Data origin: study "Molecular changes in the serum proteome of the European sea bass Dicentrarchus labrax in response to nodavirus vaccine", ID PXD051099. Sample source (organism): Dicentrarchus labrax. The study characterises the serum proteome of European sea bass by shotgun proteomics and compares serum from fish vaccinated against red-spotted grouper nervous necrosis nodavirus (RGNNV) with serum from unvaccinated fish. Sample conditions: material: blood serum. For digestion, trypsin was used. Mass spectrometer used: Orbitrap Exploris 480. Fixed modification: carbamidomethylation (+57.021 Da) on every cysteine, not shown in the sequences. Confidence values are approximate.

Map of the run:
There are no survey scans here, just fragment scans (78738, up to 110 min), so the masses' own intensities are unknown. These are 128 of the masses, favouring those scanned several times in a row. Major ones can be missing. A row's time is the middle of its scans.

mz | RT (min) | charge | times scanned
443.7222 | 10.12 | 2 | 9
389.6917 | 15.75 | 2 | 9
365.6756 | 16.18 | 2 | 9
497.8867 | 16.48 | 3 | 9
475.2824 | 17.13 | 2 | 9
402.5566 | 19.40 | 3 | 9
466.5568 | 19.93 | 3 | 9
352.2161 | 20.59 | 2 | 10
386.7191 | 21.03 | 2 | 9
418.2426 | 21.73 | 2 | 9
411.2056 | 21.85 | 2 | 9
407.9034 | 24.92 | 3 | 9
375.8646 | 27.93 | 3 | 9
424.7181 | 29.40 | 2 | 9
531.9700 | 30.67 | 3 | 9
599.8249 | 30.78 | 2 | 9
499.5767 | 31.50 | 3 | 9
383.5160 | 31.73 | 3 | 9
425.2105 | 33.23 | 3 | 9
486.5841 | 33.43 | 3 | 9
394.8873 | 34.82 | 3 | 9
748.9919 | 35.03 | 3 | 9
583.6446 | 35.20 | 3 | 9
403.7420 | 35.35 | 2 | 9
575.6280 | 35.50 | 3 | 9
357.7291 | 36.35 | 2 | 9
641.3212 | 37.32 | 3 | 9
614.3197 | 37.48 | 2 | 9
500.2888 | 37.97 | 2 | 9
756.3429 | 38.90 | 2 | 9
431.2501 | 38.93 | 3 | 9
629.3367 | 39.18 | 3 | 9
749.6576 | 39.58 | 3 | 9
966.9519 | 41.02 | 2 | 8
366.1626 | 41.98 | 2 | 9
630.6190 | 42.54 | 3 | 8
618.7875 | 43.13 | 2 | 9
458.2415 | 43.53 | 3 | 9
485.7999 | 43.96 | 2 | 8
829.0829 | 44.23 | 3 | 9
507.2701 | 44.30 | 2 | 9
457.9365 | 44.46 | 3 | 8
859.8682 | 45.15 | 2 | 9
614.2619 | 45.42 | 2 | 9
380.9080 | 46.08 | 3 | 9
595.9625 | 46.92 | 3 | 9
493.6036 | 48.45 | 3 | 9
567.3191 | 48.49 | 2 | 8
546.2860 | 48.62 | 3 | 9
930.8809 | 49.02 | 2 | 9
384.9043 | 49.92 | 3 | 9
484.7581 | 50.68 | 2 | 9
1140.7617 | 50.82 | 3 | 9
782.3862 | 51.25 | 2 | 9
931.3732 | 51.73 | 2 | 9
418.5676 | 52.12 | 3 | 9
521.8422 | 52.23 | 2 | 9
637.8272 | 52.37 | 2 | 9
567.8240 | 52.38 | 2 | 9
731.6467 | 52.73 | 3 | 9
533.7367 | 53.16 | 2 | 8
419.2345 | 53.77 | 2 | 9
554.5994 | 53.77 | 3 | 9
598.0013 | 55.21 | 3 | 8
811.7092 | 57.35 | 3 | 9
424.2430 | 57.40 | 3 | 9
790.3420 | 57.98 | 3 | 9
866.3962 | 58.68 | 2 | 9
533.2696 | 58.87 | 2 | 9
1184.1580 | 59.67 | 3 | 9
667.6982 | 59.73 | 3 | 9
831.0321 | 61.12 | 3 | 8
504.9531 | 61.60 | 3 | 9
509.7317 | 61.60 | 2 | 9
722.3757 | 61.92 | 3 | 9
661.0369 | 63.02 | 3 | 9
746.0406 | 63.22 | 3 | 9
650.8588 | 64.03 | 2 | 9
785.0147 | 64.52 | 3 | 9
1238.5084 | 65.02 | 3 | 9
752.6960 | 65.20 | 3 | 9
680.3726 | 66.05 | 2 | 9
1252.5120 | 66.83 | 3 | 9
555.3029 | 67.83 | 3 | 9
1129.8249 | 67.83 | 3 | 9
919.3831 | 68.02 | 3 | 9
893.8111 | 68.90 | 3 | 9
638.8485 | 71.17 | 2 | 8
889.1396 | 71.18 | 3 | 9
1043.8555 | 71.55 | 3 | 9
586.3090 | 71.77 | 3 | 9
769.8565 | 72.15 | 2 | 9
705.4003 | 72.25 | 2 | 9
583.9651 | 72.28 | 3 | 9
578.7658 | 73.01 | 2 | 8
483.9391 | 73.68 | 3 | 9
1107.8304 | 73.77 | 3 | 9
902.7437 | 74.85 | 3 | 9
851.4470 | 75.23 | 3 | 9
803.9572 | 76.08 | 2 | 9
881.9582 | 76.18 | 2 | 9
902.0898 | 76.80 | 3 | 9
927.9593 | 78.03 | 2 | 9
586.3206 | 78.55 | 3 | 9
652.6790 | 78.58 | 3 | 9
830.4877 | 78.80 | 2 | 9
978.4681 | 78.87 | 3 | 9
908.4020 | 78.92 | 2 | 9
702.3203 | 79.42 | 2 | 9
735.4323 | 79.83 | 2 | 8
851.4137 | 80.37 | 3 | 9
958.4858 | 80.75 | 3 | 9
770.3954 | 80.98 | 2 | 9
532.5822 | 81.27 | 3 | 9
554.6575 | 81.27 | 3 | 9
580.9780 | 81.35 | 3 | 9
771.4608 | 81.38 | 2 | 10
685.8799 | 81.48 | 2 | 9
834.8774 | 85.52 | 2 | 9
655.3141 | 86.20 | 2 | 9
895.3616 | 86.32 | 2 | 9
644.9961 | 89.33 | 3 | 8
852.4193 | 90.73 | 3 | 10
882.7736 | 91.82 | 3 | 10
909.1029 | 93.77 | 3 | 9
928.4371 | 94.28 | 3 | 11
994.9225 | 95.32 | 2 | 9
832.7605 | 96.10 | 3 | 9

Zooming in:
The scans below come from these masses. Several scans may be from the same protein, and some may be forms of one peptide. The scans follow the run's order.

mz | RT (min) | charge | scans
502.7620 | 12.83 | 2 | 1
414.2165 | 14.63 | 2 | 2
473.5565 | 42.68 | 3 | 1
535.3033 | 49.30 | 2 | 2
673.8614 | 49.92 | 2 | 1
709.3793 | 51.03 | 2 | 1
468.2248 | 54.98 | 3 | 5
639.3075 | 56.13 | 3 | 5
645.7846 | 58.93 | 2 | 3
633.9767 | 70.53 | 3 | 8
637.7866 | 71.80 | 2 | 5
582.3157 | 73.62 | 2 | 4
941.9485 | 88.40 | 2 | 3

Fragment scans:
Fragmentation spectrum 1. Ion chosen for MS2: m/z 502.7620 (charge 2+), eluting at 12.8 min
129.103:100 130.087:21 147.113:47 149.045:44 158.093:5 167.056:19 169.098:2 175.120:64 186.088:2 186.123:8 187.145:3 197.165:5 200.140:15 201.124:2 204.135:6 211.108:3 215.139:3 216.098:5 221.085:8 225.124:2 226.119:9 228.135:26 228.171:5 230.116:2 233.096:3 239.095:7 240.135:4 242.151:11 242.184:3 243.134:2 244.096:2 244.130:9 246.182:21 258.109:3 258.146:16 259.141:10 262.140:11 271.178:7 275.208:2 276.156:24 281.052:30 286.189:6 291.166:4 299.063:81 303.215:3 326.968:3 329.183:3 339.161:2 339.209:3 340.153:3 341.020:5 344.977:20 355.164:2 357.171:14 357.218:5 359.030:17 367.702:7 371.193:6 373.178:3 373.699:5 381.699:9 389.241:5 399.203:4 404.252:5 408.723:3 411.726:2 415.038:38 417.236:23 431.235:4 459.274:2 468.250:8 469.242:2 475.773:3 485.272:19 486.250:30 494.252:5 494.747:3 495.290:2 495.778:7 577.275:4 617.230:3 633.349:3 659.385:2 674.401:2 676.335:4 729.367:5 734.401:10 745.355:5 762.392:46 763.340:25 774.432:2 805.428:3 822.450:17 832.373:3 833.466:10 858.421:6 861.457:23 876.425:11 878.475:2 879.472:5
Marked peaks: {"y1 +K": 147.113, "y2 +D": 262.140, "y3 +H": 399.203, "y6 +SNY": 763.340, "y7 +I": 876.425, "b2 +KI": 242.184, "b7": 858.421, "y1-H2O": 129.103, "y1-NH3": 130.087, "y2-H2O": 244.130, "precursor-NH3^2": 494.252}
Sequence: KISNYHDK
ID confidence: 90%
Next best: none in contention
Source protein: Serpin peptidase inhibitor, clade A (alpha-1 antiproteinase, antitrypsin), member 10b (serpina10b, A0A8C4EM21)

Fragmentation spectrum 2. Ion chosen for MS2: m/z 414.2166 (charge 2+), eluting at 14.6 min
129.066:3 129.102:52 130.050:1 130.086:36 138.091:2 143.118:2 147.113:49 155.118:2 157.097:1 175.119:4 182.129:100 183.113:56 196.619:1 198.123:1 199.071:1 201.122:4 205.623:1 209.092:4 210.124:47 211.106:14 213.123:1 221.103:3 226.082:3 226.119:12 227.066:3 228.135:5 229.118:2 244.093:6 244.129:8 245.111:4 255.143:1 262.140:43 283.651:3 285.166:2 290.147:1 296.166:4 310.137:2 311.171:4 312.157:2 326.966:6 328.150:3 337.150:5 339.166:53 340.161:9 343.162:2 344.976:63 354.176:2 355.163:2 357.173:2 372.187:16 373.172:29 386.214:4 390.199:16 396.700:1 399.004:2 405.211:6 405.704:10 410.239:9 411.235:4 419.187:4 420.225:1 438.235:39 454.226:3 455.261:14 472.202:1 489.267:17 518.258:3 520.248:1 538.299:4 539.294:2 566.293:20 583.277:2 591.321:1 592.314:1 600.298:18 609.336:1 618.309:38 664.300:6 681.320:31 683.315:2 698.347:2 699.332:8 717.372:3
Marked peaks: {"y1 +K": 147.113, "y4 +PPN": 455.261, "y4^2": 228.135, "y6 +DE": 699.332, "b2 +KD": 244.129, "b3 +E": 373.172, "b6 +PPN": 681.320, "y1-H2O": 129.102, "y1-NH3": 130.086, "y4-NH3": 438.235, "y5-H2O": 566.293, "y5-H2O^2": 283.651, "b2-H2O": 226.119, "b3-H2O": 355.163, "b6-NH3": 664.300, "precursor-H2O^2": 405.211, "precursor-NH3^2": 405.704}
Sequence: KDEPPNK
ID confidence: 50%
Next best: none in contention
Source protein: Pleckstrin homology domain containing, family G (with RhoGef domain) member 2 (A0A8C4GWH1), if the peptide is right

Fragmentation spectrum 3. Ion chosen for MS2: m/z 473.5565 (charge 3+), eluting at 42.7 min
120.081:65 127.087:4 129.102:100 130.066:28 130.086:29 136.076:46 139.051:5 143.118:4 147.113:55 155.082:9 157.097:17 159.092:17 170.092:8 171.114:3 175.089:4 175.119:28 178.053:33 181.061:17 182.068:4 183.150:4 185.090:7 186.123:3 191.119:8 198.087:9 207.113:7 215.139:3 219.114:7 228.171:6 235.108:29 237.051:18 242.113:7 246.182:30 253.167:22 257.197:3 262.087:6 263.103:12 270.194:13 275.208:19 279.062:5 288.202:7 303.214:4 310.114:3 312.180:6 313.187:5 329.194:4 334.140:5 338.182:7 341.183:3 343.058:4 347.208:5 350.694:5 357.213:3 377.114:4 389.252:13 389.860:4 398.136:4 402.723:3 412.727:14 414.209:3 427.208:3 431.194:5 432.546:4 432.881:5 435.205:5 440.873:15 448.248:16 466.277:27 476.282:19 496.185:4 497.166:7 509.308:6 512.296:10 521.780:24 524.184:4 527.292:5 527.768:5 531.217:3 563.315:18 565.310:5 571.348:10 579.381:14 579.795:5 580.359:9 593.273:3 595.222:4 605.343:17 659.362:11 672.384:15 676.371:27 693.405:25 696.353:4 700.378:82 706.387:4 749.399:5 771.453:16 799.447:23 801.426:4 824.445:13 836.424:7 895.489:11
Marked peaks: {"y1 +K": 147.113, "y2 +R": 303.214, "y3 +Y": 466.277, "y5 +NL": 693.405, "y5^2": 347.208, "y6 +M": 824.445, "y6^2": 412.727, "y7 +A": 895.489, "y7^2": 448.248, "y8^2 +F": 521.780, "b2 +NM(+15.99)": 262.087, "b3 +D": 377.114, "b4 +F": 524.184, "b5 +A": 595.222, "y1-H2O": 129.102, "y1-NH3": 130.086, "y5-NH3": 676.371, "b2-CH4SO": 198.087, "b5-CH4SO": 531.217, "a4": 496.185, "internal-DFA": 334.140, "imm F": 120.081, "imm Y": 136.076}
Sequence: NM(+15.99)DFAMNLYRK
ID confidence: 99%
Next best: none in contention
Source protein: Serpin peptidase inhibitor, clade A (alpha-1 antiproteinase, antitrypsin), member 10b (serpina10b, A0A8C4EM21)

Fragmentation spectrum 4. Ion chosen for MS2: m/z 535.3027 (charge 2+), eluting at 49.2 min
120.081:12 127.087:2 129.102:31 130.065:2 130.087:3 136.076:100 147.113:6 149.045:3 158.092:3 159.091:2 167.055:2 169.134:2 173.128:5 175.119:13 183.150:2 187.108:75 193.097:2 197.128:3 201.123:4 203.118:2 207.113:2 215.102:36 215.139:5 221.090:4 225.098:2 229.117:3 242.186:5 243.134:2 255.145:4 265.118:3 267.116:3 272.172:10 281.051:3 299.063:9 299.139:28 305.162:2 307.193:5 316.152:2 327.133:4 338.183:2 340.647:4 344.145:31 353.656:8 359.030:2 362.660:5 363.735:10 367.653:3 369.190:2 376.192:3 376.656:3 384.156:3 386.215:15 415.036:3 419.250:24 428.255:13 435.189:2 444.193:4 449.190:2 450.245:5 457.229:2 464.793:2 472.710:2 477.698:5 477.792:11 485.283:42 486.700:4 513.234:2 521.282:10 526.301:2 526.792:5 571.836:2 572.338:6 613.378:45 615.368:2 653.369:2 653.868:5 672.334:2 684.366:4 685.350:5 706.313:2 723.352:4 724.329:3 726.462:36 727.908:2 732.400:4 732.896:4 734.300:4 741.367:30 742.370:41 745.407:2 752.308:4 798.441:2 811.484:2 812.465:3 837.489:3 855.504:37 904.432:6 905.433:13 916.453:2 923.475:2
Marked peaks: {"y1 +R": 175.119, "y2 +P": 272.172, "y5 +DIL": 613.378, "y7 +QA": 812.465, "b6": 685.350, "b7 +L": 798.441, "y1-NH3": 158.092, "y2-NH3": 255.145, "precursor-H2O^2": 526.301, "precursor-NH3^2": 526.792}
Sequence: KEQADILPR
ID confidence: 40%
Next best: none in contention
Source protein: Leucine zipper, putative tumor suppressor family member 3b (lzts3b, A0A8P4KTK4), if the peptide is right
Probable co-eluting peptide: YYGYAGAFR, 2+, precursor 534.25. Ions: b2 327.133, b3 384.156, y4 450.245, y5 521.282, y7 741.367, y8 904.432

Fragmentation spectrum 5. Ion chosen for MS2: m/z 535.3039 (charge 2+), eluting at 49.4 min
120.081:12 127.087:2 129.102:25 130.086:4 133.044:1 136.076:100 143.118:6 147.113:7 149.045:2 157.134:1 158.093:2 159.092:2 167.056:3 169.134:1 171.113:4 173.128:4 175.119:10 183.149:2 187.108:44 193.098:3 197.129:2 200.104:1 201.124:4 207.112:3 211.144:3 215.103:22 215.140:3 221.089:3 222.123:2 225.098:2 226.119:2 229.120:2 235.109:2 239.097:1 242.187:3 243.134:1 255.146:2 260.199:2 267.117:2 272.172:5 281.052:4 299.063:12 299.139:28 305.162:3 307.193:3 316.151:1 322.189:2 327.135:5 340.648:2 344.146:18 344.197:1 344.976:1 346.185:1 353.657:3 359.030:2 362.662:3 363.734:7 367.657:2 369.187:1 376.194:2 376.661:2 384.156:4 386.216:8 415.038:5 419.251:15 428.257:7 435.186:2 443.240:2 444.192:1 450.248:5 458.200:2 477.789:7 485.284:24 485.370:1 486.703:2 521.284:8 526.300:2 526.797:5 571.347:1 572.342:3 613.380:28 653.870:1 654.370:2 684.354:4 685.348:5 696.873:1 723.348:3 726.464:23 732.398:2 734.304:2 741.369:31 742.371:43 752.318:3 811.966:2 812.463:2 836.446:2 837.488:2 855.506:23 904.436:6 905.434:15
Marked peaks: {"y1 +R": 175.119, "y2 +P": 272.172, "y5^2 +DIL": 307.193, "y7 +QA": 812.463, "b4^2": 229.120, "b6 +DI": 685.348, "y1-NH3": 158.093, "y2-NH3": 255.146, "precursor-H2O^2": 526.300, "precursor-NH3^2": 526.797}
Sequence: KEQADILPR
ID confidence: 45%
Next best: none in contention
Source protein: Leucine zipper, putative tumor suppressor family member 3b (lzts3b, A0A8P4KTK4), if the peptide is right
Probable co-eluting peptide: YYGYAGAFR, 2+, precursor 534.25. Ions: y2 322.189, b2 327.135, b3 384.156, y4 450.248, y5 521.284, y7 741.369, y8 904.436

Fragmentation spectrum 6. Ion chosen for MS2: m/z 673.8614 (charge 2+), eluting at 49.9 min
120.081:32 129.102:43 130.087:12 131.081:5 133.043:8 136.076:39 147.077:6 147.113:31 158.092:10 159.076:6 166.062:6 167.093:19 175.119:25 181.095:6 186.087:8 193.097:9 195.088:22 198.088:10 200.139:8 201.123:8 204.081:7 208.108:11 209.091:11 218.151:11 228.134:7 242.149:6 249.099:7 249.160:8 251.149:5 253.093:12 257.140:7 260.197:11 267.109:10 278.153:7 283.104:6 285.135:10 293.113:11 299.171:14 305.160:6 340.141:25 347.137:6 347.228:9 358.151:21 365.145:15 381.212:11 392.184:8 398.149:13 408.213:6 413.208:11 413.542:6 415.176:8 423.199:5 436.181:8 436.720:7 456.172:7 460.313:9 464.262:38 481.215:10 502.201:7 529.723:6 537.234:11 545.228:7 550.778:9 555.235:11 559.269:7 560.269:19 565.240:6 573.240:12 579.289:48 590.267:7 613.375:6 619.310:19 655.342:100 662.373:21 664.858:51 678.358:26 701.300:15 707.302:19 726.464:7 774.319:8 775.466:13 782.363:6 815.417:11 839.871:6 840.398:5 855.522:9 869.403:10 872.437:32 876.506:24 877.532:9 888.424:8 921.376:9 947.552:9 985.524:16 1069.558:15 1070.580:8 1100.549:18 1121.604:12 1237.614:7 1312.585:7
Marked peaks: {"y1 +K": 147.113, "y2 +L": 260.197, "y3 +S": 347.228, "y4 +L": 460.313, "y6 +SD": 662.373, "y7 +I": 775.466, "y8 +T": 876.506, "y9 +A": 947.552, "y11 +SS": 1121.604, "y1-H2O": 129.102, "y1-NH3": 130.087, "b2-H2O": 208.108, "b2-NH3": 209.091, "b6-NH3": 555.235, "b9-H2O": 869.403, "precursor-H2O^2": 664.858}
Sequence: QPSSATISDLSLK
ID confidence: 99%
Next best: none in contention
Source protein: Serpin peptidase inhibitor, clade A (alpha-1 antiproteinase, antitrypsin), member 10b (serpina10b, A0A8C4EM21)

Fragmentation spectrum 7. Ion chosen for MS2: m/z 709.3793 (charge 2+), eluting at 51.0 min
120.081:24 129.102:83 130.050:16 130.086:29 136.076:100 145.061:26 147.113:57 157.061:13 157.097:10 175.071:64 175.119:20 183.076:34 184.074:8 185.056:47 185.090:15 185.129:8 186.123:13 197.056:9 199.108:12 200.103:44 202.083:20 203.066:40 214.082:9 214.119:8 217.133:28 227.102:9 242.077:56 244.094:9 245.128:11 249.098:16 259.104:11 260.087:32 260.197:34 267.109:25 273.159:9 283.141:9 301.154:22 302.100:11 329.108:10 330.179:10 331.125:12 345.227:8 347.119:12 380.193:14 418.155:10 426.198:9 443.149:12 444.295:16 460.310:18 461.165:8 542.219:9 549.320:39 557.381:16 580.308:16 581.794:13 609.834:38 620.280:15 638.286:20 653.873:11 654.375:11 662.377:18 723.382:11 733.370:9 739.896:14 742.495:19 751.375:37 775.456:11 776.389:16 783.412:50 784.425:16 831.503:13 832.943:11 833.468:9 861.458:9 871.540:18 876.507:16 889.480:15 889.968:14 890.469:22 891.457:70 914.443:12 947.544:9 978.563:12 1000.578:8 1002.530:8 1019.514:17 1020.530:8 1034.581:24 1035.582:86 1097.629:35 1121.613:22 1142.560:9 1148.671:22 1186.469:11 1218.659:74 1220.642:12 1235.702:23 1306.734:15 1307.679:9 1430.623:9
Compared with scan 6, this peptide measures about 71.04 Da heavier. Recurring here: scan 6's y1, y2, y4, y6, y7, y8, y9 and y11.
Marked peaks: {"y1 +K": 147.113, "y2 +L": 260.197, "y4 +LS": 460.310, "y6 +SD": 662.377, "y7 +I": 775.456, "y8 +T": 876.507, "y9 +A": 947.544, "y10 +S": 1034.581, "y11 +S": 1121.613, "y12 +P": 1218.659, "y12^2": 609.834, "b2 +AQ": 200.103, "y1-H2O": 129.102, "y1-NH3": 130.086, "b2-NH3": 183.076}
Sequence: AQPSSATISDLSLK
ID confidence: 99%
Next best: none in contention
Source protein: Serpin peptidase inhibitor, clade A (alpha-1 antiproteinase, antitrypsin), member 10b (serpina10b, A0A8C4EM21)

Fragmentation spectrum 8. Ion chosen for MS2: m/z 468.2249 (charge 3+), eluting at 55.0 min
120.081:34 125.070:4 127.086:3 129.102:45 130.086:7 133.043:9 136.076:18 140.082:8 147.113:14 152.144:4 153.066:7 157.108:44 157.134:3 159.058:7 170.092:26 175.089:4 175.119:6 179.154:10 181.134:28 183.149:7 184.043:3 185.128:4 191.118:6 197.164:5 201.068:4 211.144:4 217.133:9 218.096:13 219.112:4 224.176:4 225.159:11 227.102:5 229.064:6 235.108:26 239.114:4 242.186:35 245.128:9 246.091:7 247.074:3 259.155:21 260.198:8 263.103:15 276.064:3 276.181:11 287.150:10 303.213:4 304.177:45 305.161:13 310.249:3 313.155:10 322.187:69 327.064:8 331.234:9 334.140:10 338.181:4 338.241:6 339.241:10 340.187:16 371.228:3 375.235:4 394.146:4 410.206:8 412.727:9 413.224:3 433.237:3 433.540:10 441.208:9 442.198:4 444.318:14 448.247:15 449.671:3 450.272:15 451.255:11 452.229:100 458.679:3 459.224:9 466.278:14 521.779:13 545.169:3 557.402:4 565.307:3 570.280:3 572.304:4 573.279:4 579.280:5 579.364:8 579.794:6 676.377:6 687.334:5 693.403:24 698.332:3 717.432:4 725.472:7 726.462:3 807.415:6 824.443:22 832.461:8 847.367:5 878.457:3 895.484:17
Compared with scan 3, this peptide measures about 15.99 Da lighter. Recurring here: that scan's y2, y3, y5, y6, y6^2, y7, y7^2 and y8^2. Shifted by that mass: scan 3's b2 to 246.091.
Marked peaks: {"y1 +K": 147.113, "y2 +R": 303.213, "y3 +Y": 466.278, "y4 +L": 579.364, "y5 +N": 693.403, "y6 +M": 824.443, "y6^2": 412.727, "y7 +A": 895.484, "y7^2": 448.247, "y8^2 +F": 521.779, "b2 +NM": 246.091, "y1-H2O": 129.102, "y1-NH3": 130.086, "y5-NH3": 676.377, "y6-NH3": 807.415, "y7-NH3": 878.457, "y9-H2O^2": 570.280, "b2-NH3": 229.064, "a2": 218.096, "internal-DFA": 334.140, "internal-MDF": 394.146, "imm F": 120.081, "imm Y": 136.076}
Sequence: NMDFAMNLYRK
ID confidence: 99%
Next best: none in contention
Source protein: Serpin peptidase inhibitor, clade A (alpha-1 antiproteinase, antitrypsin), member 10b (serpina10b, A0A8C4EM21)
Probable co-eluting peptide: KDNTIDCIIAIK, 3+, precursor 468.59. Ions: y2 260.198, y3 331.234, y4 444.318, y5 557.402, b5 572.304, b6 687.334, y6 717.432, y7 832.461, b7 847.367

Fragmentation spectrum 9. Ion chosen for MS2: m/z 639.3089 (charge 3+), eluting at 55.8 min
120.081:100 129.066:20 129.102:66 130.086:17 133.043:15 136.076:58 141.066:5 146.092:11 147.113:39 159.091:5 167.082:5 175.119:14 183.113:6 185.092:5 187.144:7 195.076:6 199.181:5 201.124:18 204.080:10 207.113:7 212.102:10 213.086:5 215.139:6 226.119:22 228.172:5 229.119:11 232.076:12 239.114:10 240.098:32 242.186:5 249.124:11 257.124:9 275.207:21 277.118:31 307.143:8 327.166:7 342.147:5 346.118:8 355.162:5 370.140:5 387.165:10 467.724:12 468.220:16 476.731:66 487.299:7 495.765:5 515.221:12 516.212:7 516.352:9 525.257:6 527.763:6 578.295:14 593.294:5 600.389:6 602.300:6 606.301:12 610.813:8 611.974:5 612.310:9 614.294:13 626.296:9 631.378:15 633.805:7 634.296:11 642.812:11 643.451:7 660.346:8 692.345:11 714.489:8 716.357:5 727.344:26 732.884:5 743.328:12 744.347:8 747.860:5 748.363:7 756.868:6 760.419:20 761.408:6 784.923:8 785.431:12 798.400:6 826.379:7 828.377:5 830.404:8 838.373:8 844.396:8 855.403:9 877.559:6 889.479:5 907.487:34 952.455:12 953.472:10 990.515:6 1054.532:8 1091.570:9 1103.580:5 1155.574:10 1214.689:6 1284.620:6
Marked peaks: {"y1 +K": 147.113, "y2 +K": 275.207, "y4 +QI": 516.352, "y5 +D": 631.378, "y6 +E": 760.419, "y7 +F": 907.487, "y8 +M(+15.99)": 1054.532, "y8^2": 527.763, "y9 +T": 1155.574, "y9^2": 578.295, "y10 +E": 1284.620, "y10^2": 642.812, "y11^2 +V": 692.345, "y12^2 +E": 756.868, "y13^2 +F": 830.404, "b2 +QQ": 257.124, "y1-H2O": 129.102, "y1-NH3": 130.086, "y7-H2O": 889.479, "y8-CH4SO^2": 495.765, "y9-CH4SO": 1091.570, "y10-CH4SO^2": 610.813, "y10-H2O^2": 633.805, "y10-NH3^2": 634.296, "y11-CH4SO^2": 660.346, "y12-H2O^2": 747.860, "y12-NH3^2": 748.363, "y13-CH4SO^2": 798.400, "b2-H2O": 239.114, "b2-NH3": 240.098, "b3-NH3": 387.165, "b4-H2O": 515.221, "b4-NH3": 516.212, "b5-H2O": 614.294, "b6-H2O": 743.328, "b7-H2O": 844.396, "imm F": 120.081}
Sequence: QQFEVETM(+15.99)FEDQIKK
ID confidence: 99%
Next best: none in contention
Source protein: Serpin peptidase inhibitor, clade A (alpha-1 antiproteinase, antitrypsin), member 10b (serpina10b, A0A8C4EM21)

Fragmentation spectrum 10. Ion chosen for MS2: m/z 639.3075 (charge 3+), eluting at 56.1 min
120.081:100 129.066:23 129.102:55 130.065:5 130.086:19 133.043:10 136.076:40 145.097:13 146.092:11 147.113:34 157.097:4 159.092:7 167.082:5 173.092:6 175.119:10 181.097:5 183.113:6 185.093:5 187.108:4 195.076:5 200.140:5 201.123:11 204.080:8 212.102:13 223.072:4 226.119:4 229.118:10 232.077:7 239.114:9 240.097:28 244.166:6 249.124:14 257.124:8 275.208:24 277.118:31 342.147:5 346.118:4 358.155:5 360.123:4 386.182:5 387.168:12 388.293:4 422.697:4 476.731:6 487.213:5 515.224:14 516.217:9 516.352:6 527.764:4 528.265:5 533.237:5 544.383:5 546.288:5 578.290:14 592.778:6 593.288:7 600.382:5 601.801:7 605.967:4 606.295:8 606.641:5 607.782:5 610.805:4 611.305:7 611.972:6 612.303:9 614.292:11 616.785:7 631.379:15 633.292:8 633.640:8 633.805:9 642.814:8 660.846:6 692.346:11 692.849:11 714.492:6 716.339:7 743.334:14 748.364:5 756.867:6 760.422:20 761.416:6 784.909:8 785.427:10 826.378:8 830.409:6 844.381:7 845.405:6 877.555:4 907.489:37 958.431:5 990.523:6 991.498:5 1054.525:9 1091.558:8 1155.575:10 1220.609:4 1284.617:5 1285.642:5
Same precursor as scan 9 and at about the same time. Recurring here: that scan's y8^2, y9, y9^2, y10, y10^2, y11^2, y12^2 and y13^2.
Marked peaks: {"y1 +K": 147.113, "y2 +K": 275.208, "y3 +I": 388.293, "y4 +Q": 516.352, "y5 +D": 631.379, "y6 +E": 760.422, "y7 +F": 907.489, "y8 +M(+15.99)": 1054.525, "y8^2": 527.764, "y9 +T": 1155.575, "y9^2": 578.290, "y10 +E": 1284.617, "y10^2": 642.814, "y11^2 +V": 692.346, "y12^2 +E": 756.867, "y13^2 +F": 830.409, "b2 +QQ": 257.124, "b4 +FE": 533.237, "y1-H2O": 129.102, "y1-NH3": 130.086, "y8-CH4SO": 990.523, "y9-CH4SO^2": 546.288, "y10-H2O^2": 633.805, "b2-H2O": 239.114, "b2-NH3": 240.097, "b3-H2O": 386.182, "b3-NH3": 387.168, "b4-H2O": 515.224, "b5-H2O": 614.292, "b6-H2O": 743.334, "b7-H2O": 844.381, "precursor-NH3^3": 633.640, "internal-EV-CO": 201.123, "internal-EV": 229.118, "internal-FE-CO": 249.124, "internal-FE": 277.118, "imm F": 120.081, "y8^2 isotope": 528.265, "y11^2 isotope": 692.849}
Sequence: QQFEVETM(+15.99)FEDQIKK
ID confidence: 99%
Next best: none in contention
Source protein: Serpin peptidase inhibitor, clade A (alpha-1 antiproteinase, antitrypsin), member 10b (serpina10b, A0A8C4EM21)

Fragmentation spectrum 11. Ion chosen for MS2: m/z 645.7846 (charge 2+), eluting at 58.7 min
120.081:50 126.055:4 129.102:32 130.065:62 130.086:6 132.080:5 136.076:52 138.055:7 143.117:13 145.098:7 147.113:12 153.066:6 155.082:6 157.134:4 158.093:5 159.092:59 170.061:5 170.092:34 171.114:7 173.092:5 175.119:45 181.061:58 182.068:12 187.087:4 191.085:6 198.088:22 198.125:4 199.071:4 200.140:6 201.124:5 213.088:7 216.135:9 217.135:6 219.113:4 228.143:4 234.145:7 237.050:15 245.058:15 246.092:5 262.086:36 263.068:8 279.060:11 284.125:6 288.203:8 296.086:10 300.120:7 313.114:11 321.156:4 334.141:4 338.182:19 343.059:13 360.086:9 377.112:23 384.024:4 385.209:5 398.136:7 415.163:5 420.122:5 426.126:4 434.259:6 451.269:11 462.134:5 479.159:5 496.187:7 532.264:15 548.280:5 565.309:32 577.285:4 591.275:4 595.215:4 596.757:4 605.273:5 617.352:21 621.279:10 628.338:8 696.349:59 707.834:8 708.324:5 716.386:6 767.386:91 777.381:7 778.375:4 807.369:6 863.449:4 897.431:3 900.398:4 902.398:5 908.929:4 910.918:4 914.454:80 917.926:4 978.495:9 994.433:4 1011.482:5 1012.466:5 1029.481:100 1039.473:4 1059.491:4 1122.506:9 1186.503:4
Relative to scan 3, the neutral mass is about 128.09 Da lighter. The peaks in common include that scan's b2, b3 and b5. Shifted by that mass: that scan's y2 to 175.119 (y1 here), y3 to 338.182 (y2 here), y5 to 565.309 (y4 here), y6 to 696.349 (y5 here), y7 to 767.386 (y6 here).
Marked peaks: {"y1 +R": 175.119, "y2 +Y": 338.182, "y3 +L": 451.269, "y4 +N": 565.309, "y5 +M": 696.349, "y6 +A": 767.386, "y7 +F": 914.454, "y8 +D": 1029.481, "b2 +NM(+15.99)": 262.086, "b3 +D": 377.112, "b5 +FA": 595.215, "y1-NH3": 158.093, "y2-NH3": 321.156, "y4-NH3": 548.280, "y7-NH3": 897.431, "b2-CH4SO": 198.088, "b2-NH3": 245.058, "b3-CH4SO": 313.114, "b3-NH3": 360.086, "internal-FA": 219.113, "internal-MN": 246.092, "internal-M(+15.99)D": 263.068, "internal-DFA": 334.141, "imm F": 120.081, "imm Y": 136.076}
Sequence: NM(+15.99)DFAMNLYR
ID confidence: 99%
Next best: none in contention
Source protein: Serpin peptidase inhibitor, clade A (alpha-1 antiproteinase, antitrypsin), member 10b (serpina10b, A0A8C4EM21)

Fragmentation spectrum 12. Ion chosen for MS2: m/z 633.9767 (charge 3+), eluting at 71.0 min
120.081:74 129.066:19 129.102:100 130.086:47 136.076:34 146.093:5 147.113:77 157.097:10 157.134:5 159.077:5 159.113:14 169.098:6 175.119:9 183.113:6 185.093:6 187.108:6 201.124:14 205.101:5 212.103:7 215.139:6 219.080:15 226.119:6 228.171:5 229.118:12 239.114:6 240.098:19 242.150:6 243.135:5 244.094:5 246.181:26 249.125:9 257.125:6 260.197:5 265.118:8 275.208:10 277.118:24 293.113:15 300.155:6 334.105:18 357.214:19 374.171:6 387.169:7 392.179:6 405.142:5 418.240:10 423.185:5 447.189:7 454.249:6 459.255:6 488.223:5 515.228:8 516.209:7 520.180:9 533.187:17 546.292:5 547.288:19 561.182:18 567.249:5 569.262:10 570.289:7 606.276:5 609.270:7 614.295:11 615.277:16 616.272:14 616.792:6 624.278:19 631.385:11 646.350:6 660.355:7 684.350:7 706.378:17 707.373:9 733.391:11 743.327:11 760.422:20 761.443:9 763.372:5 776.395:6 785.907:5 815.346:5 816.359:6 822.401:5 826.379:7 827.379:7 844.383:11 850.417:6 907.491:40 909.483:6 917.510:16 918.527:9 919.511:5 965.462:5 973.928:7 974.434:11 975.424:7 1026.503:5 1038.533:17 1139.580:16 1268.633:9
Relative to scan 10, this peptide measures about 15.99 Da lighter. Recurring here: that scan's b2, y1, y2, y5, y6 and y7. Moved by the same mass, divided by the ion's charge: scan 10's y8 to 1038.533, y9 to 1139.580, y9^2 to 570.289, y10 to 1268.633, y11^2 to 684.350.
Marked peaks: {"y1 +K": 147.113, "y2 +K": 275.208, "y5 +DQI": 631.385, "y6 +E": 760.422, "y7 +F": 907.491, "y7^2": 454.249, "y8 +M": 1038.533, "y9 +T": 1139.580, "y9^2": 570.289, "y10 +E": 1268.633, "y11^2 +V": 684.350, "y13^2 +FE": 822.401, "b2 +QQ": 257.125, "y1-H2O": 129.102, "y1-NH3": 130.086, "b2-H2O": 239.114, "b2-NH3": 240.098, "b3-NH3": 387.169, "b4-H2O": 515.228, "b4-NH3": 516.209, "b5-H2O": 614.295, "b5-NH3": 615.277, "b7-H2O": 844.383, "b8-H2O": 975.424, "imm F": 120.081}
Sequence: QQFEVETMFEDQIKK
ID confidence: 99%
Next best: none in contention
Source protein: Serpin peptidase inhibitor, clade A (alpha-1 antiproteinase, antitrypsin), member 10b (serpina10b, A0A8C4EM21)

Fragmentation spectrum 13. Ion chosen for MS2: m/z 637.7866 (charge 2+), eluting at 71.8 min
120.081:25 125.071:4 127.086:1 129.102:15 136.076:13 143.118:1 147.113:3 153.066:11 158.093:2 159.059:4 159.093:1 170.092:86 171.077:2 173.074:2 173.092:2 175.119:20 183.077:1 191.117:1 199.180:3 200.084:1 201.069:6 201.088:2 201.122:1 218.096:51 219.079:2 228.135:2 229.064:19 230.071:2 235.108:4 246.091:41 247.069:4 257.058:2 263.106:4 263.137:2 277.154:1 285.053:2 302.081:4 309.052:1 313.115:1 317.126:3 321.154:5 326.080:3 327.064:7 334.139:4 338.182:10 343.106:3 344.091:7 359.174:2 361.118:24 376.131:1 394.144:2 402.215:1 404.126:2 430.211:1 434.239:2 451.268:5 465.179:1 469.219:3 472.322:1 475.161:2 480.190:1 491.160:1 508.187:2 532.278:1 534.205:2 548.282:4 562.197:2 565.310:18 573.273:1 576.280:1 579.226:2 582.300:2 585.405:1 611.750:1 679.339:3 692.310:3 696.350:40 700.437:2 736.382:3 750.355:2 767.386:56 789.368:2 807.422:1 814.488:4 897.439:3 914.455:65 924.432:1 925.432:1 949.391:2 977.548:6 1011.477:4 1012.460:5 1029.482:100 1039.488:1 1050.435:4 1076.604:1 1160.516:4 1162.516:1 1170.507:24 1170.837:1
Relative to scan 11, this peptide measures about 16.00 Da lighter. The peaks in common include scan 11's y1, y2, y3, y4, y5, y6, y7 and y8. Moved by the same mass: that scan's b2 to 246.091, b3 to 361.118, b5 to 579.226.
Marked peaks: {"y1 +R": 175.119, "y2 +Y": 338.182, "y3 +L": 451.268, "y4 +N": 565.310, "y5 +M": 696.350, "y6 +A": 767.386, "y7 +F": 914.455, "y8 +D": 1029.482, "y9 +M": 1160.516, "b2 +NM": 246.091, "b3 +D": 361.118, "b4 +F": 508.187, "b5 +A": 579.226, "y1-NH3": 158.093, "y2-NH3": 321.154, "y3-NH3": 434.239, "y4-NH3": 548.282, "y6-NH3": 750.355, "y8-H2O": 1011.477, "y8-NH3": 1012.460, "b2-NH3": 229.064, "b3-H2O": 343.106, "b3-NH3": 344.091, "b4-NH3": 491.160, "b5-NH3": 562.197, "a2": 218.096, "a4": 480.190, "internal-NL": 228.135, "internal-LY": 277.154, "internal-AMN": 317.126, "internal-DFA": 334.139, "internal-MNL": 359.174, "internal-MDF": 394.144, "internal-AMNL": 430.211, "internal-MDFA": 465.179, "imm F": 120.081, "imm Y": 136.076}
Sequence: NMDFAMNLYR
ID confidence: 99%
Next best: none in contention
Source protein: Serpin peptidase inhibitor, clade A (alpha-1 antiproteinase, antitrypsin), member 10b (serpina10b, A0A8C4EM21)

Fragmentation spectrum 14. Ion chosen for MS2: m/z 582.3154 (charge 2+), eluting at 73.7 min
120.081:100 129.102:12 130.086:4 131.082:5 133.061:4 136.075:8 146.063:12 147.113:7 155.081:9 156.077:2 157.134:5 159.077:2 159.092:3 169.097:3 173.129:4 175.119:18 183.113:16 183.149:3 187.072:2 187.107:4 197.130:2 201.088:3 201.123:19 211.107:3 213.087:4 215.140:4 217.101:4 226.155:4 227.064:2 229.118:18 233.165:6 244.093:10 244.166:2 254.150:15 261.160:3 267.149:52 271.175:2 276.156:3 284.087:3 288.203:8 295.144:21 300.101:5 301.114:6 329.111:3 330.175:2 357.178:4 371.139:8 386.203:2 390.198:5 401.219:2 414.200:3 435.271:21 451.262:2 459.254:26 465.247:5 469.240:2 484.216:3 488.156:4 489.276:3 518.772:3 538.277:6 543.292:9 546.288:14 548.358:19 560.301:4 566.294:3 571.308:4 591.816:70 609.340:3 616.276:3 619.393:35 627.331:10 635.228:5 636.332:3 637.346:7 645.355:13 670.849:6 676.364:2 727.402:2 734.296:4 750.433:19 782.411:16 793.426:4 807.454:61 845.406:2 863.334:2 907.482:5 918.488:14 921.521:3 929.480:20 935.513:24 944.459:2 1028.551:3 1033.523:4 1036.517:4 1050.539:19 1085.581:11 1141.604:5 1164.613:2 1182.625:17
Marked peaks: {"y1 +R": 175.119, "y2 +I": 288.203, "y3 +F": 435.271, "y4 +L": 548.358, "y5 +A": 619.393, "y6 +M": 750.433, "y7 +G": 807.454, "y8 +Q": 935.513, "y9 +D": 1050.539, "b2 +LD": 229.118, "b3 +Q": 357.178, "b4 +G": 414.200, "b6 +MA": 616.276, "y2-NH3": 271.175, "y8-NH3": 918.488, "y9-NH3": 1033.523, "b2-H2O": 211.107, "a2": 201.123, "a4": 386.203, "internal-LF-CO": 233.165, "internal-DQ": 244.093, "internal-LF": 261.160, "internal-DQG": 301.114, "imm F": 120.081}
Sequence: LDQGMALFIR
ID confidence: 99%
Next best: none in contention
Source protein: Serpin peptidase inhibitor, clade A (alpha-1 antiproteinase, antitrypsin), member 10b (serpina10b, A0A8C4EM21)
Probable co-eluting peptide: FFISAPGVFHVGVNEK, 3+, precursor 583.31. Ions: y1 147.113, y2 276.156, b2 295.144, y3 390.198, y5 546.288, b5 566.294, y6 645.355, y7 782.411, y8 929.480, y9 1028.551, y10 1085.581, y11 1182.625

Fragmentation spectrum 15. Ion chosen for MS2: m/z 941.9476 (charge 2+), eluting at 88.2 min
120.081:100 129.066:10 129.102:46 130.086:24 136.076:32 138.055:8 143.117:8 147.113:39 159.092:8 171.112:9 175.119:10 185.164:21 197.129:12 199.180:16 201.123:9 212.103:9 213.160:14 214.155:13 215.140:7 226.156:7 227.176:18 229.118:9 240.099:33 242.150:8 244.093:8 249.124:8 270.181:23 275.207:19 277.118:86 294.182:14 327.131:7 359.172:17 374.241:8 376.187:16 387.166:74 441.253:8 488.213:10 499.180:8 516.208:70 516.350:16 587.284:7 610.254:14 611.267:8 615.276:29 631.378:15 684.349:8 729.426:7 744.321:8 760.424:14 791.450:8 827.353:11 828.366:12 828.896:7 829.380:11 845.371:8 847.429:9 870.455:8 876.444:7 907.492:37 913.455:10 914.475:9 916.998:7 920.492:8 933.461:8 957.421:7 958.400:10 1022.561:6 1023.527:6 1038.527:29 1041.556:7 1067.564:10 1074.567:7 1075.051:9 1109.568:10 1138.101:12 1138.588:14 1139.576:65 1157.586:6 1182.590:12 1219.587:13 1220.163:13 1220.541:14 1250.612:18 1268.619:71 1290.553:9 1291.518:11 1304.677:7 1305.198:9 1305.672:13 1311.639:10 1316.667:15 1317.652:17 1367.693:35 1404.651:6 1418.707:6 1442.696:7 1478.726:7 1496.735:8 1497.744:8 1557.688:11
Against scan 12, this peptide measures about 17.03 Da lighter. Shared peaks include that scan's y2, y5, y6, y7, y8, y9, y10 and y11^2. Shifted by that mass: scan 12's b2 to 240.099.
Marked peaks: {"y1 +K": 147.113, "y2 +K": 275.207, "y4 +QI": 516.350, "y5 +D": 631.378, "y6 +E": 760.424, "y7 +F": 907.492, "y8 +M": 1038.527, "y9 +T": 1139.576, "y10 +E": 1268.619, "y11 +V": 1367.693, "y11^2": 684.349, "y12 +E": 1496.735, "b2 +(-17.03)-QQ": 240.099, "b3 +F": 387.166, "b4 +E": 516.208, "b5 +V": 615.276, "b6 +E": 744.321, "b7 +T": 845.371, "y1-H2O": 129.102, "y1-NH3": 130.086, "y10-H2O": 1250.612, "y12-H2O": 1478.726, "b4-NH3": 499.180, "b7-H2O": 827.353, "b8-H2O": 958.400, "a2": 212.103, "a3": 359.172, "a4": 488.213, "a5": 587.284, "internal-EV-CO": 201.123, "internal-QI-CO": 214.155, "internal-EV": 229.118, "internal-QI": 242.150, "internal-DQ": 244.093, "internal-FE-CO": 249.124, "internal-FE": 277.118, "internal-FEV": 376.187, "imm F": 120.081, "y12 isotope": 1497.744}
Sequence: (-17.03)-QQFEVETMFEDQIKK
ID confidence: 99%
Next best: none in contention
Source protein: Serpin peptidase inhibitor, clade A (alpha-1 antiproteinase, antitrypsin), member 10b (serpina10b, A0A8C4EM21)

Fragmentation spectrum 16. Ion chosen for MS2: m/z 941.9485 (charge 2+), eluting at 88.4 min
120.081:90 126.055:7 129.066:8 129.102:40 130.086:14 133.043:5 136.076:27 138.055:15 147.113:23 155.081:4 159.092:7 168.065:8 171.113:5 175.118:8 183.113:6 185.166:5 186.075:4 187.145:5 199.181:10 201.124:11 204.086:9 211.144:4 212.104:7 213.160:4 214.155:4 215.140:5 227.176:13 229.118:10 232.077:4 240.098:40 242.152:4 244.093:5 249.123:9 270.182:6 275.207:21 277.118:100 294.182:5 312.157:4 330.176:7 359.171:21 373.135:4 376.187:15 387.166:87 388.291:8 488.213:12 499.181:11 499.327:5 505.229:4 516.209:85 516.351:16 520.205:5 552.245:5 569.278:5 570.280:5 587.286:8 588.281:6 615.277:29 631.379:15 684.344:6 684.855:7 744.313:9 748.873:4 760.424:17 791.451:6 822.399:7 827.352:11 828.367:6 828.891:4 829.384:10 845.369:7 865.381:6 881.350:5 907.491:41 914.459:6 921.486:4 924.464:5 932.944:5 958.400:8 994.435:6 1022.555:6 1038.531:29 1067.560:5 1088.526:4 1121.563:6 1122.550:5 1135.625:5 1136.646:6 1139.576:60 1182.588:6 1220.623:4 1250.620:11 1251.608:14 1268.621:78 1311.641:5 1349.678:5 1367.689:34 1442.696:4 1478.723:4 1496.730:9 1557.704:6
The same precursor as scan 15 and at about the same time. Recurring here: scan 15's y6, y7, y8, y9, y10, y11, y11^2 and y12.
Marked peaks: {"y1 +K": 147.113, "y2 +K": 275.207, "y3 +I": 388.291, "y4 +Q": 516.351, "y5 +D": 631.379, "y6 +E": 760.424, "y7 +F": 907.491, "y8 +M": 1038.531, "y9 +T": 1139.576, "y10 +E": 1268.621, "y11 +V": 1367.689, "y11^2": 684.344, "y12 +E": 1496.730, "y12^2": 748.873, "y13^2 +F": 822.399, "b2 +(-17.03)-QQ": 240.098, "b3 +F": 387.166, "b4 +E": 516.209, "b5 +V": 615.277, "b6 +E": 744.313, "b7 +T": 845.369, "y1-H2O": 129.102, "y1-NH3": 130.086, "y4-NH3": 499.327, "y9-H2O": 1121.563, "y9-NH3": 1122.550, "y10-H2O": 1250.620, "y11-H2O": 1349.678, "y12-H2O": 1478.723, "b4-NH3": 499.181, "b7-H2O": 827.352, "b8-H2O": 958.400, "a2": 212.104, "a3": 359.171, "a4": 488.213, "a5": 587.286, "precursor-H2O^2": 932.944, "internal-EV-CO": 201.124, "internal-QI-CO": 214.155, "internal-EV": 229.118, "internal-QI": 242.152, "internal-DQ": 244.093, "internal-FE-CO": 249.123, "internal-FE": 277.118, "internal-EDQ": 373.135, "internal-FEV": 376.187, "internal-FEVE": 505.229, "internal-FEDQ": 520.205, "imm F": 120.081}
Sequence: (-17.03)-QQFEVETMFEDQIKK
ID confidence: 99%
Next best: none in contention
Source protein: Serpin peptidase inhibitor, clade A (alpha-1 antiproteinase, antitrypsin), member 10b (serpina10b, A0A8C4EM21)

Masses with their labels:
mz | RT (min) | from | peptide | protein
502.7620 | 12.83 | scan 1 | KISNYHDK | serpina10b
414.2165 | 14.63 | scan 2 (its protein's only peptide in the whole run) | KDEPPNK (uncertain) | Pleckstrin homology domain containing, family G (with RhoGef domain) member 2 (A0A8C4GWH1), if the peptide is right (rests on one peptide)
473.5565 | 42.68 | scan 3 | NM(+15.99)DFAMNLYRK | serpina10b
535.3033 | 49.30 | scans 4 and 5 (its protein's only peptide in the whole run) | KEQADILPR (only a guess) | lzts3b, if the peptide is right (rests on one peptide)
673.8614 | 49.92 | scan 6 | QPSSATISDLSLK | serpina10b
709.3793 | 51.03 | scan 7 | AQPSSATISDLSLK | serpina10b
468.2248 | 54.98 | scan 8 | NMDFAMNLYRK | serpina10b
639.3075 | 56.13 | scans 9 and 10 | QQFEVETM(+15.99)FEDQIKK | serpina10b
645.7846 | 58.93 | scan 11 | NM(+15.99)DFAMNLYR | serpina10b
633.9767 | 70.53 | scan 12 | QQFEVETMFEDQIKK | serpina10b
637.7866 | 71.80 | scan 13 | NMDFAMNLYR | serpina10b
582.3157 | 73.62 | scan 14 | LDQGMALFIR | serpina10b
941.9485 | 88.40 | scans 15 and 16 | (-17.03)-QQFEVETMFEDQIKK | serpina10b

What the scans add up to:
- Scans 1, 3, 6, 7, 8, 9, 10, 11, 12, 13, 14, 15 and 16: 7 peptides of Serpin peptidase inhibitor, clade A (alpha-1 antiproteinase, antitrypsin), member 10b (serpina10b, A0A8C4EM21). These scans cover residues 49-80 and 145-169 of its 428 residues.